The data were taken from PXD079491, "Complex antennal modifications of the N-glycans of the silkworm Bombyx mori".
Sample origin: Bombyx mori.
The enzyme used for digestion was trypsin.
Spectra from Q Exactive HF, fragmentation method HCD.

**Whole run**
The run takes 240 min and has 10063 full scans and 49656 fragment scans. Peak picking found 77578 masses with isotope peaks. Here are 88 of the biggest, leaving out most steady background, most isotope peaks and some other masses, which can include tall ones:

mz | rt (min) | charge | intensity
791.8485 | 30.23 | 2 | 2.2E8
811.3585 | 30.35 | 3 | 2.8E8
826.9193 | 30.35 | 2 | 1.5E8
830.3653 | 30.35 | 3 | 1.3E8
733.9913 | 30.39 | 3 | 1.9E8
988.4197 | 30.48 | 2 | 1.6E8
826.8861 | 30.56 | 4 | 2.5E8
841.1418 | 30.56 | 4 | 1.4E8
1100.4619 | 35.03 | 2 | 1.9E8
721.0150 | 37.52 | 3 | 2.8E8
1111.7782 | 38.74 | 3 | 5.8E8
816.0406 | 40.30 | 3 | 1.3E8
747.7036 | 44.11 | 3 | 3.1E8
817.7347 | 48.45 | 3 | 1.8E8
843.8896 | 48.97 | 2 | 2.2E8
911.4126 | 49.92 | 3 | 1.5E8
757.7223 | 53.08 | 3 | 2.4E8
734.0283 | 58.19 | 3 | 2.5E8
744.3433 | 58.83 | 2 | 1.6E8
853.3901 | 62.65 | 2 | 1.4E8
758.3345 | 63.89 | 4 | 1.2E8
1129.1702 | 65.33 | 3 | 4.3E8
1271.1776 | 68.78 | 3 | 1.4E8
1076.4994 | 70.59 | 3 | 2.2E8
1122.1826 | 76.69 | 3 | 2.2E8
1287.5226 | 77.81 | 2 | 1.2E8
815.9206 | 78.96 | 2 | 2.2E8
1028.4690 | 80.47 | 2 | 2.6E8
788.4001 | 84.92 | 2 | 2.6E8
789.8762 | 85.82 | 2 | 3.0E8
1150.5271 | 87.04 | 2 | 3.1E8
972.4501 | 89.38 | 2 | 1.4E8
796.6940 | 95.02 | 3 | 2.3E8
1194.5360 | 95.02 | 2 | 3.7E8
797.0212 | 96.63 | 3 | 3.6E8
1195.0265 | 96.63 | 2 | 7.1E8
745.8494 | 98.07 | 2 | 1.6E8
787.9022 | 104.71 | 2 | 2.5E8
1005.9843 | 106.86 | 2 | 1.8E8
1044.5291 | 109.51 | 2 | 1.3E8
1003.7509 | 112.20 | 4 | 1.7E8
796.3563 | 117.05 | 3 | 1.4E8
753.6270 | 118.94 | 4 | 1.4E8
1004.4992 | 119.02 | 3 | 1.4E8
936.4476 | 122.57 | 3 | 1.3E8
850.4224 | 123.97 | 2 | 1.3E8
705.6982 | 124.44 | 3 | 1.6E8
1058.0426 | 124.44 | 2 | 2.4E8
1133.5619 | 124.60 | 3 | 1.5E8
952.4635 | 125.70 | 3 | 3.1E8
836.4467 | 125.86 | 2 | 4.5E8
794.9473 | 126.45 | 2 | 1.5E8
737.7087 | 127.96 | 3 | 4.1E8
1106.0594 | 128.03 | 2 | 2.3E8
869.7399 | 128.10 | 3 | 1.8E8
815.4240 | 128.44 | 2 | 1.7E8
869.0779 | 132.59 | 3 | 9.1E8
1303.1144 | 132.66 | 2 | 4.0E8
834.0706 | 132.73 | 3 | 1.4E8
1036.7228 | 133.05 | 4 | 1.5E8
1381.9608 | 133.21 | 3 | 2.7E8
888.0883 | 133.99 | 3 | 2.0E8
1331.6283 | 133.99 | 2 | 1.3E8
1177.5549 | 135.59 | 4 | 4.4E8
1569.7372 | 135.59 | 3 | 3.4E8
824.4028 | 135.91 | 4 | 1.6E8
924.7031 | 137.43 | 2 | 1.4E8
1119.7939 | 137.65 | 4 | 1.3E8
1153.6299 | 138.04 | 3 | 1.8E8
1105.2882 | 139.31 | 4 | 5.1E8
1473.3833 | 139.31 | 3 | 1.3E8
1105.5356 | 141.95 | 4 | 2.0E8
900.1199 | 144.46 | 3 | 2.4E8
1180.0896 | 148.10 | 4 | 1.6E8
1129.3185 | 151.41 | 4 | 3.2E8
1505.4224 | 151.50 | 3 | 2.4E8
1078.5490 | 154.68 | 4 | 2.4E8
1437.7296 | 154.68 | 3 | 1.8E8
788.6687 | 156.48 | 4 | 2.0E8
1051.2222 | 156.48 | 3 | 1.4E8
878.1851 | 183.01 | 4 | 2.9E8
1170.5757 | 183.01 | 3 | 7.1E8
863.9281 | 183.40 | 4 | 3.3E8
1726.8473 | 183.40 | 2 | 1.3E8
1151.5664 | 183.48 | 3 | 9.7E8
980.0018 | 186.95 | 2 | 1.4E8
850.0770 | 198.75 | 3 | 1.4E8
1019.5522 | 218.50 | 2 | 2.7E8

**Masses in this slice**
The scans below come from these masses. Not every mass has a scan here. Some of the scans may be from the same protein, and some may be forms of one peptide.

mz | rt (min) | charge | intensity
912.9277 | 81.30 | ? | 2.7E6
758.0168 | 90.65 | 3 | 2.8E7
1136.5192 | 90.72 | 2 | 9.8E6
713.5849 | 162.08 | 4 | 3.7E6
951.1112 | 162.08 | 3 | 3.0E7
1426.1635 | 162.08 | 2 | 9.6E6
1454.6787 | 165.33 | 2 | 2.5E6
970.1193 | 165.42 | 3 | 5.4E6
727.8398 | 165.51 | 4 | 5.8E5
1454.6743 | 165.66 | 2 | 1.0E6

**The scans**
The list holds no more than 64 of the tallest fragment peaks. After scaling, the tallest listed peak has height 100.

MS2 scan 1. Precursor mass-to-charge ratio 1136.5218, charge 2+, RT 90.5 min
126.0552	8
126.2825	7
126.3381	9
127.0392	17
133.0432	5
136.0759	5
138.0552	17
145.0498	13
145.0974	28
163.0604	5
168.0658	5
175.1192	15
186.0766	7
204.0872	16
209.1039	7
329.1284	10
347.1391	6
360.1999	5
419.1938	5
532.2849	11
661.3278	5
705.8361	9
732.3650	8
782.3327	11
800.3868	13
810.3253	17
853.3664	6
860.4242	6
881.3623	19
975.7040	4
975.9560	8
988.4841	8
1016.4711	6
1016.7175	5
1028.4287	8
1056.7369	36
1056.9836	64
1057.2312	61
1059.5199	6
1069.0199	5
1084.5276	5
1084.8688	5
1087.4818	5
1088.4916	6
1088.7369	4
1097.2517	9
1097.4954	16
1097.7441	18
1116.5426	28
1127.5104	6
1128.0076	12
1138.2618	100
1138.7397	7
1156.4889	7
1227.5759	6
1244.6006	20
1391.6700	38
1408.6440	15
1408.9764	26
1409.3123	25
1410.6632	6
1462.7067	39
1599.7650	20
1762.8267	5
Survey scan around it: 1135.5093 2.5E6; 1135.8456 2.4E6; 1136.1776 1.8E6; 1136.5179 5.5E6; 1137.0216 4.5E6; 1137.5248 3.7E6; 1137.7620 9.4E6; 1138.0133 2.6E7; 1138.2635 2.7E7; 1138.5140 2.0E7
Interpretation: VSC[+57.0215]YYHAFQGAQQAETAANR
Posterior probability: 99%
What each peak is:
- imm. C(cam), 133.0432
- imm. Y, 136.0759
- y1, 175.1192
- b3-H2O, 329.1284
- b3, 347.1391
- y3, 360.1999
- y5, 532.2849
- y6, 661.3278
- y7, 732.3650
- a6, 782.3327
- y15++, 800.3868
- b6, 810.3253
- a7, 853.3664
- y8, 860.4242
- b7, 881.3623
- y9, 988.4841
- b8, 1028.4287
- y10, 1059.5199
- y11, 1116.5426
- p-H2O++, 1127.5104
- p-NH3++, 1128.0076
- b9, 1156.4889
- y12-NH3, 1227.5759
- y12, 1244.6006
- y13, 1391.6700
- y14, 1462.7067
- y15, 1599.7650
- y16, 1762.8267

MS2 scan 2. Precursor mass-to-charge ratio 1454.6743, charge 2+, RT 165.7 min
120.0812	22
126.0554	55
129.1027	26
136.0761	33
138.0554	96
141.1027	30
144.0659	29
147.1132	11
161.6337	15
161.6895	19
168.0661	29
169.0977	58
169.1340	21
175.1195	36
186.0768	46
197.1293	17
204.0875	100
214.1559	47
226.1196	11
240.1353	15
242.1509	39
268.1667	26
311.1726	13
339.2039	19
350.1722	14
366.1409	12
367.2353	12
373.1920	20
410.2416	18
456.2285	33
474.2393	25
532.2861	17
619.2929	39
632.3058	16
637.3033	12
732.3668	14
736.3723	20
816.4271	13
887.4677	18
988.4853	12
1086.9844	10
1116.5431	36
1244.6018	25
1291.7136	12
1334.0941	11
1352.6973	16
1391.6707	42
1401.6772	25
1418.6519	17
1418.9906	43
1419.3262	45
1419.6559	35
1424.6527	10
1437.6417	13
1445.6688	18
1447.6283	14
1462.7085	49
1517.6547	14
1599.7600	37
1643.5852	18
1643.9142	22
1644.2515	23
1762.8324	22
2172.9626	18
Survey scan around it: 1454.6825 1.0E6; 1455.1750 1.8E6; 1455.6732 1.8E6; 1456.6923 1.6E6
Compared with scan 1, the neutral mass is about 636.30 Da heavier. Shared peaks include that scan's y7, y9, y11, y12, y13, y14, y15 and y16. Moved by the same mass: that scan's b7 to 1517.6547 (b12 here).
Interpretation: [+57.0215]-AIMTYVSC[+57.0215]YYHAFQGAQQAETAANR
Posterior probability: 65%
What each peak is:
- imm. F, 120.0812
- imm. Y, 136.0761
- y1, 175.1195
- a2, 214.1559
- b2, 242.1509
- internal YVS, 350.1722
- b3, 373.1920
- b4-H2O, 456.2285
- b4, 474.2393
- y5, 532.2861
- b5-H2O, 619.2929
- b5, 637.3033
- y7, 732.3668
- b6, 736.3723
- y9, 988.4853
- y19++, 1086.9844
- y11, 1116.5431
- y12, 1244.6018
- y23++, 1334.0941
- y13, 1391.6707
- p-H2O++, 1445.6688
- y14, 1462.7085
- b12, 1517.6547
- y15, 1599.7600
- y16, 1762.8324
- y19, 2172.9626

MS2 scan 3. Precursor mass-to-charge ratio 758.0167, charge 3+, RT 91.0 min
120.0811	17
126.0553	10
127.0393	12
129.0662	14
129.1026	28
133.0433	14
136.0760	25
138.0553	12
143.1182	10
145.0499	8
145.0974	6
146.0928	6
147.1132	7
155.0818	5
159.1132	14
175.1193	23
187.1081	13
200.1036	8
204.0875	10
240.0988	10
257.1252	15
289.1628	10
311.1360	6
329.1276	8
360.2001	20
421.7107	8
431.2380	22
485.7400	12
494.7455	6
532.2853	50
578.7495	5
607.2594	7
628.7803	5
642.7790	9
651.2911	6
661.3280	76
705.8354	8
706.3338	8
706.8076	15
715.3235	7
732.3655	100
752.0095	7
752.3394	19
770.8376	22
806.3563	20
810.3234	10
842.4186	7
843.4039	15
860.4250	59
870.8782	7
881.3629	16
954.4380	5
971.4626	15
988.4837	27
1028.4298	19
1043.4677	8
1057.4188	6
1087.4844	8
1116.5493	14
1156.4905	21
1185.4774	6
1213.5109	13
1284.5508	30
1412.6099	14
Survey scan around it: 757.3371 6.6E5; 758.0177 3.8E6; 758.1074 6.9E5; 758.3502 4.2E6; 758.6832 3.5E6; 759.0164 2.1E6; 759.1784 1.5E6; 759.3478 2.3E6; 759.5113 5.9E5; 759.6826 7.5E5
Same neutral mass as scan 1, at another charge. Recurring here: that scan's y1, y3, y5, y6, y7, y8, y9 and y11.
Interpretation: VSC[+57.0215]YYHAFQGAQQAETAANR
Posterior probability: 99%
What each peak is:
- imm. F, 120.0811
- internal GA, 129.0662
- imm. C(cam), 133.0433
- imm. Y, 136.0760
- a2, 159.1132
- y1, 175.1193
- b2, 187.1081
- internal AQ, 200.1036
- internal QQ, 257.1252
- y2, 289.1628
- b3-H2O, 329.1276
- y3, 360.2001
- y8-H2O++, 421.7107
- y4, 431.2380
- y9-H2O++, 485.7400
- y9++, 494.7455
- y5, 532.2853
- b9++, 578.7495
- b10++, 607.2594
- b11++, 642.7790
- y6, 661.3280
- b12++, 706.8076
- y7, 732.3655
- p-H2O+++, 752.0095
- p-NH3+++, 752.3394
- b13++, 770.8376
- b14++, 806.3563
- b6, 810.3234
- y8-H2O, 842.4186
- y8-NH3, 843.4039
- y8, 860.4250
- b15++, 870.8782
- b7, 881.3629
- y17-H2O++, 954.4380
- y9-NH3, 971.4626
- y9, 988.4837
- b8, 1028.4298
- y18++, 1043.4677
- y11, 1116.5493
- b9, 1156.4905
- b10, 1213.5109
- b11, 1284.5508
- b12, 1412.6099

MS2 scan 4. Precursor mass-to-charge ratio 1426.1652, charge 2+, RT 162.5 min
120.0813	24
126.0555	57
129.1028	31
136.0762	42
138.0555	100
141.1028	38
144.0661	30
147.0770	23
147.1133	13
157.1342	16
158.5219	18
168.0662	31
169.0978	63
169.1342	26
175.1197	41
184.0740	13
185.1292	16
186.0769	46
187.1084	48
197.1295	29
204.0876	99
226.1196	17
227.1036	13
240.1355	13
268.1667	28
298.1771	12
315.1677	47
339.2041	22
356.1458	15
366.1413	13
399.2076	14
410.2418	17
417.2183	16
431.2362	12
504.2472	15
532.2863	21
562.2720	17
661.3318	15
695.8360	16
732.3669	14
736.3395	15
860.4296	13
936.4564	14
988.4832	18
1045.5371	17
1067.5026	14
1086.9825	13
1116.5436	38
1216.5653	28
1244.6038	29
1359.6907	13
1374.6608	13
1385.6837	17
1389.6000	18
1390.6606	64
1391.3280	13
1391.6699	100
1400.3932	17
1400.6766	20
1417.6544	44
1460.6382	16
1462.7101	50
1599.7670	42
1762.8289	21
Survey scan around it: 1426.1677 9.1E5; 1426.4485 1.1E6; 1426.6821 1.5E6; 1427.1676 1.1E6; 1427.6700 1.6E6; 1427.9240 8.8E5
Relative to scan 1, this peptide measures about 579.29 Da heavier. Shared peaks include scan 1's y8, y9, y11, y12, y13, y14, y15 and y16. Shifted by that mass: that scan's b6 to 1389.6000 (b11 here), b7 to 1460.6382 (b12 here).
Interpretation: AIMTYVSC[+57.0215]YYHAFQGAQQAETAANR
Posterior probability: 99%
What each peak is:
- imm. F, 120.0813
- imm. Y, 136.0762
- a2, 157.1342
- y1, 175.1197
- b2, 185.1292
- b4-H2O, 399.2076
- b4, 417.2183
- y4, 431.2362
- y5, 532.2863
- b5-H2O, 562.2720
- y6, 661.3318
- y7, 732.3669
- y8, 860.4296
- y9, 988.4832
- y19++, 1086.9825
- y11, 1116.5436
- y12, 1244.6038
- b11, 1389.6000
- y13, 1391.6699
- p-NH3++, 1417.6544
- b12, 1460.6382
- y14, 1462.7101
- y15, 1599.7670
- y16, 1762.8289

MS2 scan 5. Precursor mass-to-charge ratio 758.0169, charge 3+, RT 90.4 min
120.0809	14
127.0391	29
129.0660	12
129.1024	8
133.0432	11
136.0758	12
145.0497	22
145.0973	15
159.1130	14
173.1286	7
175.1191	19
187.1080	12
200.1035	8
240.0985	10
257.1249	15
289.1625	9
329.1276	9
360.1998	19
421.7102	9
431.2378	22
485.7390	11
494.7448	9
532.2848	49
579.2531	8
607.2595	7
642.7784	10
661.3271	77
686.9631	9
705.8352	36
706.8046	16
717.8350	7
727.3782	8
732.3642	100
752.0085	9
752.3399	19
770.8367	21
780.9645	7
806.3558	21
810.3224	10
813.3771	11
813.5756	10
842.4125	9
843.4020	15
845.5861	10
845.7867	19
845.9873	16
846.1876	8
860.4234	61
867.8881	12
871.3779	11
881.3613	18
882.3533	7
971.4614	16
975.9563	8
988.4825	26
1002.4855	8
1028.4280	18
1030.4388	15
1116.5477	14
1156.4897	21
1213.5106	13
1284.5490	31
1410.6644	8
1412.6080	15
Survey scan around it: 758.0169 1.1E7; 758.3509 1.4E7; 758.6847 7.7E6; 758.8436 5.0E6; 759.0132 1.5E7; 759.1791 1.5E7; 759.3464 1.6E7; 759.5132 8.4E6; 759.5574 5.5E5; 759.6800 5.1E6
Same neutral mass as scan 1, in a different charge state and at about the same time. The peaks in common include that scan's y1, y3, y5, y6, y7, y8, y9 and y11.
Interpretation: VSC[+57.0215]YYHAFQGAQQAETAANR
Posterior probability: 99%
What each peak is:
- imm. F, 120.0809
- internal GA, 129.0660
- imm. C(cam), 133.0432
- imm. Y, 136.0758
- a2, 159.1130
- y1, 175.1191
- b2, 187.1080
- internal AQ, 200.1035
- internal QQ, 257.1249
- y2, 289.1625
- b3-H2O, 329.1276
- y3, 360.1998
- y8-H2O++, 421.7102
- y4, 431.2378
- y9-H2O++, 485.7390
- y9++, 494.7448
- y5, 532.2848
- b10++, 607.2595
- b11++, 642.7784
- y6, 661.3271
- b12++, 706.8046
- y7, 732.3642
- p-H2O+++, 752.0085
- p-NH3+++, 752.3399
- b13++, 770.8367
- b14++, 806.3558
- b6, 810.3224
- y8-H2O, 842.4125
- y8-NH3, 843.4020
- y8, 860.4234
- b7, 881.3613
- y9-NH3, 971.4614
- y9, 988.4825
- b8, 1028.4280
- y11, 1116.5477
- b9, 1156.4897
- b10, 1213.5106
- b11, 1284.5490
- b12, 1412.6080

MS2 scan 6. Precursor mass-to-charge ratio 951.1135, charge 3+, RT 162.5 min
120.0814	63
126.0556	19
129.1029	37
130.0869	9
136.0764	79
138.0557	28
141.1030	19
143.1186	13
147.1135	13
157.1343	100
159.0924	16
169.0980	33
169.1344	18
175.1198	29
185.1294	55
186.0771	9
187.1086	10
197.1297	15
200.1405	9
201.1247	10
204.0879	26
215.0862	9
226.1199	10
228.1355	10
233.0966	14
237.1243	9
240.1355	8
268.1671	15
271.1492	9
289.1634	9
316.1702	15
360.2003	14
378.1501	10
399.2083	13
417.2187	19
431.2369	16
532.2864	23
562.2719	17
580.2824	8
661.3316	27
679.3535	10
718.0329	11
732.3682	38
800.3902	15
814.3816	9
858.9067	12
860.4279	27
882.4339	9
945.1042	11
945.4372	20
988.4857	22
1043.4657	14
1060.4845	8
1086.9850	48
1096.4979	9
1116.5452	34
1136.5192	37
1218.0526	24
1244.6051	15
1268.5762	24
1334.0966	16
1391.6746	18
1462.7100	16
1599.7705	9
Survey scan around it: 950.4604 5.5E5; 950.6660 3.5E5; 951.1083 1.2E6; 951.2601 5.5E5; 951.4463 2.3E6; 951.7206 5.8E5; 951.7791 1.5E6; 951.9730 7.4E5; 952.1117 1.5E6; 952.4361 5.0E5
Same neutral mass as scan 4, at another charge and at about the same time. Shared peaks include that scan's y8, y9, y11, y12, y13, y14, y15 and y19++.
Interpretation: AIMTYVSC[+57.0215]YYHAFQGAQQAETAANR
Posterior probability: 99%
What each peak is:
- imm. F, 120.0814
- imm. Y, 136.0764
- a2, 157.1343
- internal VS-H2O, 169.0980
- y1, 175.1198
- b2, 185.1294
- internal VS, 187.1086
- internal MT-H2O, 215.0862
- internal MT, 233.0966
- y2, 289.1634
- b3, 316.1702
- y3, 360.2003
- b4-H2O, 399.2083
- b4, 417.2187
- y4, 431.2369
- y5, 532.2864
- b5-H2O, 562.2719
- b5, 580.2824
- y6, 661.3316
- b6, 679.3535
- y7, 732.3682
- y15++, 800.3902
- y8, 860.4279
- p-H2O+++, 945.1042
- p-NH3+++, 945.4372
- y9, 988.4857
- y18++, 1043.4657
- b18++, 1060.4845
- y19++, 1086.9850
- y11, 1116.5452
- y20++, 1136.5192
- y21++, 1218.0526
- y12, 1244.6051
- y22++, 1268.5762
- y23++, 1334.0966
- y13, 1391.6746
- y14, 1462.7100
- y15, 1599.7705

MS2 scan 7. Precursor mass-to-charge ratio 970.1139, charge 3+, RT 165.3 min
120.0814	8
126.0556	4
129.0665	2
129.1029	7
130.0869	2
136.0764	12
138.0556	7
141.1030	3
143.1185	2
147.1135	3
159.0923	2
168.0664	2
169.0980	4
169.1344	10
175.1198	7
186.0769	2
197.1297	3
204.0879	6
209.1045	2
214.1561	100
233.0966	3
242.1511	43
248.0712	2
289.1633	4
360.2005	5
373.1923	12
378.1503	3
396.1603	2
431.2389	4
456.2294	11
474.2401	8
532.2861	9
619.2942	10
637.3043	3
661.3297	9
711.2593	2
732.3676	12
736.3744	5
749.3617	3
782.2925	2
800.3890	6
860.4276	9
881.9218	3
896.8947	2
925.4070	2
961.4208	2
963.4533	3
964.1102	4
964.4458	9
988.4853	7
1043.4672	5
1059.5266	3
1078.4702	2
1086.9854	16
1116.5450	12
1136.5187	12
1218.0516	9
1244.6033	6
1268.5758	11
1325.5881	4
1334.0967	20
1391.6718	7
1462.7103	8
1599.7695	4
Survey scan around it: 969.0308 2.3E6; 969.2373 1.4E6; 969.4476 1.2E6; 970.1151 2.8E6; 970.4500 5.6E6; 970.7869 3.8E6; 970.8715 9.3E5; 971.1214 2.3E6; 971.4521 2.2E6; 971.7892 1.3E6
Compared with scan 6, the neutral mass is about 57.00 Da heavier. Recurring here: that scan's y15, y15++, y18++, y19++, y20++, y21++, y22++ and y23++.
Interpretation: [+57.0215]-AIMTYVSC[+57.0215]YYHAFQGAQQAETAANR
Posterior probability: 85%
What each peak is:
- imm. F, 120.0814
- b1, 129.0665
- imm. Y, 136.0764
- y1, 175.1198
- internal HA, 209.1045
- a2, 214.1561
- internal MT, 233.0966
- b2, 242.1511
- internal SC[+57.0215], 248.0712
- y2, 289.1633
- y3, 360.2005
- b3, 373.1923
- internal MTY-H2O, 378.1503
- internal MTY, 396.1603
- y4, 431.2389
- b4-H2O, 456.2294
- b4, 474.2401
- y5, 532.2861
- b5-H2O, 619.2942
- b5, 637.3043
- y6, 661.3297
- y7, 732.3676
- b6, 736.3744
- y15++, 800.3890
- y8, 860.4276
- y16++, 881.9218
- b14++, 896.8947
- b15++, 925.4070
- y17++, 963.4533
- p-H2O+++, 964.1102
- p-NH3+++, 964.4458
- y9, 988.4853
- y18++, 1043.4672
- y10, 1059.5266
- y19-NH3++, 1078.4702
- y19++, 1086.9854
- y11, 1116.5450
- y20++, 1136.5187
- y21++, 1218.0516
- y12, 1244.6033
- y22++, 1268.5758
- y23-NH3++, 1325.5881
- y23++, 1334.0967
- y13, 1391.6718
- y14, 1462.7103
- y15, 1599.7695

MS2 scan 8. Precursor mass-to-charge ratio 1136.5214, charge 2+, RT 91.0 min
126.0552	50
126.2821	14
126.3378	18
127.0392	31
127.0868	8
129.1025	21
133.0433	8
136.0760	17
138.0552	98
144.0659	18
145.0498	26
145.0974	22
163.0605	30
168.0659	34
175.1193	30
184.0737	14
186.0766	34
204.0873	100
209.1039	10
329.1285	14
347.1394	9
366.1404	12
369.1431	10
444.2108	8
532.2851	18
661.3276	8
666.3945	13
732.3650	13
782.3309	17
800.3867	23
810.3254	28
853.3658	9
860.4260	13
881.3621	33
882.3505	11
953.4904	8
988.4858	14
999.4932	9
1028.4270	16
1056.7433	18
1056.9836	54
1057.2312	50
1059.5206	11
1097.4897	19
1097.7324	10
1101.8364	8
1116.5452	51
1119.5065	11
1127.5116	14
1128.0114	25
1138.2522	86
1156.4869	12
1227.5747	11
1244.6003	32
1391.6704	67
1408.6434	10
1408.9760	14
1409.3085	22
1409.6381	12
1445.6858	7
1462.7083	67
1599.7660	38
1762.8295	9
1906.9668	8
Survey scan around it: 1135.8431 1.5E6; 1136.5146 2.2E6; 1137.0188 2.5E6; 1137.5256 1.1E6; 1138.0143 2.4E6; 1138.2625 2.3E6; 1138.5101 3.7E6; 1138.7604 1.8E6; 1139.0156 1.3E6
Same neutral mass as scan 3, at another charge and at about the same time. Recurring here: that scan's b9, y1, y5, y6, y7, y8, y9 and y11.
Interpretation: VSC[+57.0215]YYHAFQGAQQAETAANR
Posterior probability: 99%
What each peak is:
- imm. C(cam), 133.0433
- imm. Y, 136.0760
- y1, 175.1193
- b3-H2O, 329.1285
- b3, 347.1394
- y5, 532.2851
- y6, 661.3276
- y7, 732.3650
- a6, 782.3309
- y15++, 800.3867
- b6, 810.3254
- a7, 853.3658
- y8, 860.4260
- b7, 881.3621
- y9, 988.4858
- b8, 1028.4270
- y10, 1059.5206
- y11, 1116.5452
- p-H2O++, 1127.5116
- p-NH3++, 1128.0114
- b9, 1156.4869
- y12-NH3, 1227.5747
- y12, 1244.6003
- y13, 1391.6704
- y14-NH3, 1445.6858
- y14, 1462.7083
- y15, 1599.7660
- y16, 1762.8295

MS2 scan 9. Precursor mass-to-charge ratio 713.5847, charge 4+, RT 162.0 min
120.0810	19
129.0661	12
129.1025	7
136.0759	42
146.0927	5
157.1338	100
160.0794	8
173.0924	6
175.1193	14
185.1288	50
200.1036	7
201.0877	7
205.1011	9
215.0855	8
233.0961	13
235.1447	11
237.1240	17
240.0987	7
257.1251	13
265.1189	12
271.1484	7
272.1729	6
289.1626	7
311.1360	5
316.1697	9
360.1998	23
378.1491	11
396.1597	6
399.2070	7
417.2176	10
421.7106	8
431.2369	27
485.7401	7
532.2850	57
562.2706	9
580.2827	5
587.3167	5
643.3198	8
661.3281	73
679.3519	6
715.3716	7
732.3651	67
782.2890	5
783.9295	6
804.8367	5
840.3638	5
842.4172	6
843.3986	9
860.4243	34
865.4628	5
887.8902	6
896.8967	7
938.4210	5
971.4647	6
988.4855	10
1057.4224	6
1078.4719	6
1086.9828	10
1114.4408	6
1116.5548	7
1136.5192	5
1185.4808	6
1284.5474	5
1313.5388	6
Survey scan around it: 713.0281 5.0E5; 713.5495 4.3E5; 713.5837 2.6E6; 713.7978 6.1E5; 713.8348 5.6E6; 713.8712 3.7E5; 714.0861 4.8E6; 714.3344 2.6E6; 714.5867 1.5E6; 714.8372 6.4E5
Same neutral mass as scan 4, in a different charge state and at about the same time. Shared peaks include that scan's y1, y4, y5, y6, y7, y8, y9 and y19++.
Interpretation: AIMTYVSC[+57.0215]YYHAFQGAQQAETAANR
Posterior probability: 99%
What each peak is:
- imm. F, 120.0810
- internal GA, 129.0661
- imm. Y, 136.0759
- a2, 157.1338
- internal TA, 173.0924
- y1, 175.1193
- b2, 185.1288
- internal AQ, 200.1036
- internal AE, 201.0877
- internal MT-CO, 205.1011
- internal MT-H2O, 215.0855
- internal MT, 233.0961
- internal TY-CO, 237.1240
- internal QQ, 257.1251
- internal TY, 265.1189
- y2, 289.1626
- b3, 316.1697
- y3, 360.1998
- internal MTY-H2O, 378.1491
- internal MTY, 396.1597
- b4-H2O, 399.2070
- b4, 417.2176
- y8-H2O++, 421.7106
- y4, 431.2369
- y9-H2O++, 485.7401
- y5, 532.2850
- b5-H2O, 562.2706
- b5, 580.2827
- y6-H2O, 643.3198
- y6, 661.3281
- b6, 679.3519
- y7, 732.3651
- y8-H2O, 842.4172
- y8-NH3, 843.3986
- y8, 860.4243
- b15-H2O++, 887.8902
- b15++, 896.8967
- y9-NH3, 971.4647
- y9, 988.4855
- y19-NH3++, 1078.4719
- y19++, 1086.9828
- y20++, 1136.5192

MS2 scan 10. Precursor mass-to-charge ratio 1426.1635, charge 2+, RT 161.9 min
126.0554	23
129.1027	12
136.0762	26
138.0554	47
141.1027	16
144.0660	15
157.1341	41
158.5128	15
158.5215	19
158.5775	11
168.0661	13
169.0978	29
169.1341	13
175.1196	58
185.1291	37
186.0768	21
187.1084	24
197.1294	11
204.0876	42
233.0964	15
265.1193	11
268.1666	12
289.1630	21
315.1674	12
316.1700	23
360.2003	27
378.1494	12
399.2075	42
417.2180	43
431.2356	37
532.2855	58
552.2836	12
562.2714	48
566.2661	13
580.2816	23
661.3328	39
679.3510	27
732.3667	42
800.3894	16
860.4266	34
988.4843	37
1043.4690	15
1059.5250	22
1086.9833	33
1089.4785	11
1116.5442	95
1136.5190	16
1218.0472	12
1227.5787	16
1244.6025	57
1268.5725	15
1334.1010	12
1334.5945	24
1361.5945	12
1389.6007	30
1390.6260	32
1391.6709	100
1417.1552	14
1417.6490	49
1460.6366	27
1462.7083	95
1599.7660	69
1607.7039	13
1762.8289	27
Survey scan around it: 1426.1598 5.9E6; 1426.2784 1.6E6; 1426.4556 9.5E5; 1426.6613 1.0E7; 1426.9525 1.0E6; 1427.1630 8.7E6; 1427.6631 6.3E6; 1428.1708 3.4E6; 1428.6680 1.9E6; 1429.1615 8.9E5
Same neutral mass as scan 9, at another charge and at about the same time. Recurring here: that scan's y4, y5, y6, y7, y8, y9, y19++ and y20++.
Interpretation: AIMTYVSC[+57.0215]YYHAFQGAQQAETAANR
Posterior probability: 99%
What each peak is:
- imm. Y, 136.0762
- a2, 157.1341
- internal VS-H2O, 169.0978
- y1, 175.1196
- b2, 185.1291
- internal VS, 187.1084
- internal MT, 233.0964
- internal TY, 265.1193
- y2, 289.1630
- b3, 316.1700
- y3, 360.2003
- b4-H2O, 399.2075
- b4, 417.2180
- y4, 431.2356
- y5, 532.2855
- a5, 552.2836
- b5-H2O, 562.2714
- b5, 580.2816
- y6, 661.3328
- b6, 679.3510
- y7, 732.3667
- y15++, 800.3894
- y8, 860.4266
- y9, 988.4843
- y18++, 1043.4690
- y10, 1059.5250
- y19++, 1086.9833
- b9, 1089.4785
- y11, 1116.5442
- y20++, 1136.5190
- y21++, 1218.0472
- y12-NH3, 1227.5787
- y12, 1244.6025
- y22++, 1268.5725
- y23++, 1334.1010
- y23++ iso1, 1334.5945
- b11, 1389.6007
- y24++, 1390.6260
- y13, 1391.6709
- p-H2O++, 1417.1552
- p-NH3++, 1417.6490
- b12, 1460.6366
- y14, 1462.7083
- y15, 1599.7660
- b13, 1607.7039
- y16, 1762.8289

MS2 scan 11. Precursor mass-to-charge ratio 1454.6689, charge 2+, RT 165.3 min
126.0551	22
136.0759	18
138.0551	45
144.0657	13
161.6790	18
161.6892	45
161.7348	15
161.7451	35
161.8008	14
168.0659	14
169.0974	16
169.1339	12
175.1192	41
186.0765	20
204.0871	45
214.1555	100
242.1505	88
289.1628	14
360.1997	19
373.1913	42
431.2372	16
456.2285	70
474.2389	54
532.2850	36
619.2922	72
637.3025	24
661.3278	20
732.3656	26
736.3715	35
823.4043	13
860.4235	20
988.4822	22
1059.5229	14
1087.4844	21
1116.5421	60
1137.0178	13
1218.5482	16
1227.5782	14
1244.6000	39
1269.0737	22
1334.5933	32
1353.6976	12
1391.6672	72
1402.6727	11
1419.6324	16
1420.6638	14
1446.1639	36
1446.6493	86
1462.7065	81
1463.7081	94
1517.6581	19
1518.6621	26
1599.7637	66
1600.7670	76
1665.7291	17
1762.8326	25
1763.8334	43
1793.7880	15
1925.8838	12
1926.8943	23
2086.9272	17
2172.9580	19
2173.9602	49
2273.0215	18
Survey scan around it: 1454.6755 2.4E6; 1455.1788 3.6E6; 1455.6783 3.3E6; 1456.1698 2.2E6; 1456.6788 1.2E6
Same neutral mass as scan 7, in a different charge state and at about the same time. Shared peaks include scan 7's y8, y9, y10, y11, y12, y13, y14 and y15.
Interpretation: [+57.0215]-AIMTYVSC[+57.0215]YYHAFQGAQQAETAANR
Posterior probability: 75%
What each peak is:
- imm. Y, 136.0759
- y1, 175.1192
- a2, 214.1555
- b2, 242.1505
- y2, 289.1628
- y3, 360.1997
- b3, 373.1913
- y4, 431.2372
- b4-H2O, 456.2285
- b4, 474.2389
- y5, 532.2850
- b5-H2O, 619.2922
- b5, 637.3025
- y6, 661.3278
- y7, 732.3656
- b6, 736.3715
- b7, 823.4043
- y8, 860.4235
- y9, 988.4822
- y10, 1059.5229
- y11, 1116.5421
- y12-NH3, 1227.5782
- y12, 1244.6000
- y13, 1391.6672
- y14, 1462.7065
- y14 iso1, 1463.7081
- b12, 1517.6581
- b12 iso1, 1518.6621
- y15, 1599.7637
- y15 iso1, 1600.7670
- y16, 1762.8326
- y16 iso1, 1763.8334
- y17, 1925.8838
- y17 iso1, 1926.8943
- y19, 2172.9580
- y19 iso1, 2173.9602

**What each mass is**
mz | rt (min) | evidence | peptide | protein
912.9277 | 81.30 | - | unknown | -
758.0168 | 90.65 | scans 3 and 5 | VSC[+57.0215]YYHAFQGAQQAETAANR | Alpha-actinin, sarcomeric (A0A8R1WIL6)
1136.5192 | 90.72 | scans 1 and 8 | VSC[+57.0215]YYHAFQGAQQAETAANR | Alpha-actinin, sarcomeric (A0A8R1WIL6)
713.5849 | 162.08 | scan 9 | AIMTYVSC[+57.0215]YYHAFQGAQQAETAANR | Alpha-actinin, sarcomeric (A0A8R1WIL6)
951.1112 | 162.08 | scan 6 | AIMTYVSC[+57.0215]YYHAFQGAQQAETAANR | Alpha-actinin, sarcomeric (A0A8R1WIL6)
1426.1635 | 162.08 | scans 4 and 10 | AIMTYVSC[+57.0215]YYHAFQGAQQAETAANR | Alpha-actinin, sarcomeric (A0A8R1WIL6)
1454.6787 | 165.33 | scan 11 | [+57.0215]-AIMTYVSC[+57.0215]YYHAFQGAQQAETAANR (uncertain) | Alpha-actinin, sarcomeric (A0A8R1WIL6), if the peptide is right
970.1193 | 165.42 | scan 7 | [+57.0215]-AIMTYVSC[+57.0215]YYHAFQGAQQAETAANR | Alpha-actinin, sarcomeric (A0A8R1WIL6)
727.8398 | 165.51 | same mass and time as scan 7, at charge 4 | [+57.0215]-AIMTYVSC[+57.0215]YYHAFQGAQQAETAANR | Alpha-actinin, sarcomeric (A0A8R1WIL6)
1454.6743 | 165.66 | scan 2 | [+57.0215]-AIMTYVSC[+57.0215]YYHAFQGAQQAETAANR (uncertain) | Alpha-actinin, sarcomeric (A0A8R1WIL6), if the peptide is right

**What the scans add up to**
- Scans 1, 3, 4, 5, 6, 7, 8, 9 and 10: 2 peptides of Alpha-actinin, sarcomeric (A0A8R1WIL6). These scans cover residues 244-268 of its 899 residues. Scans 2 and 11 may belong here too.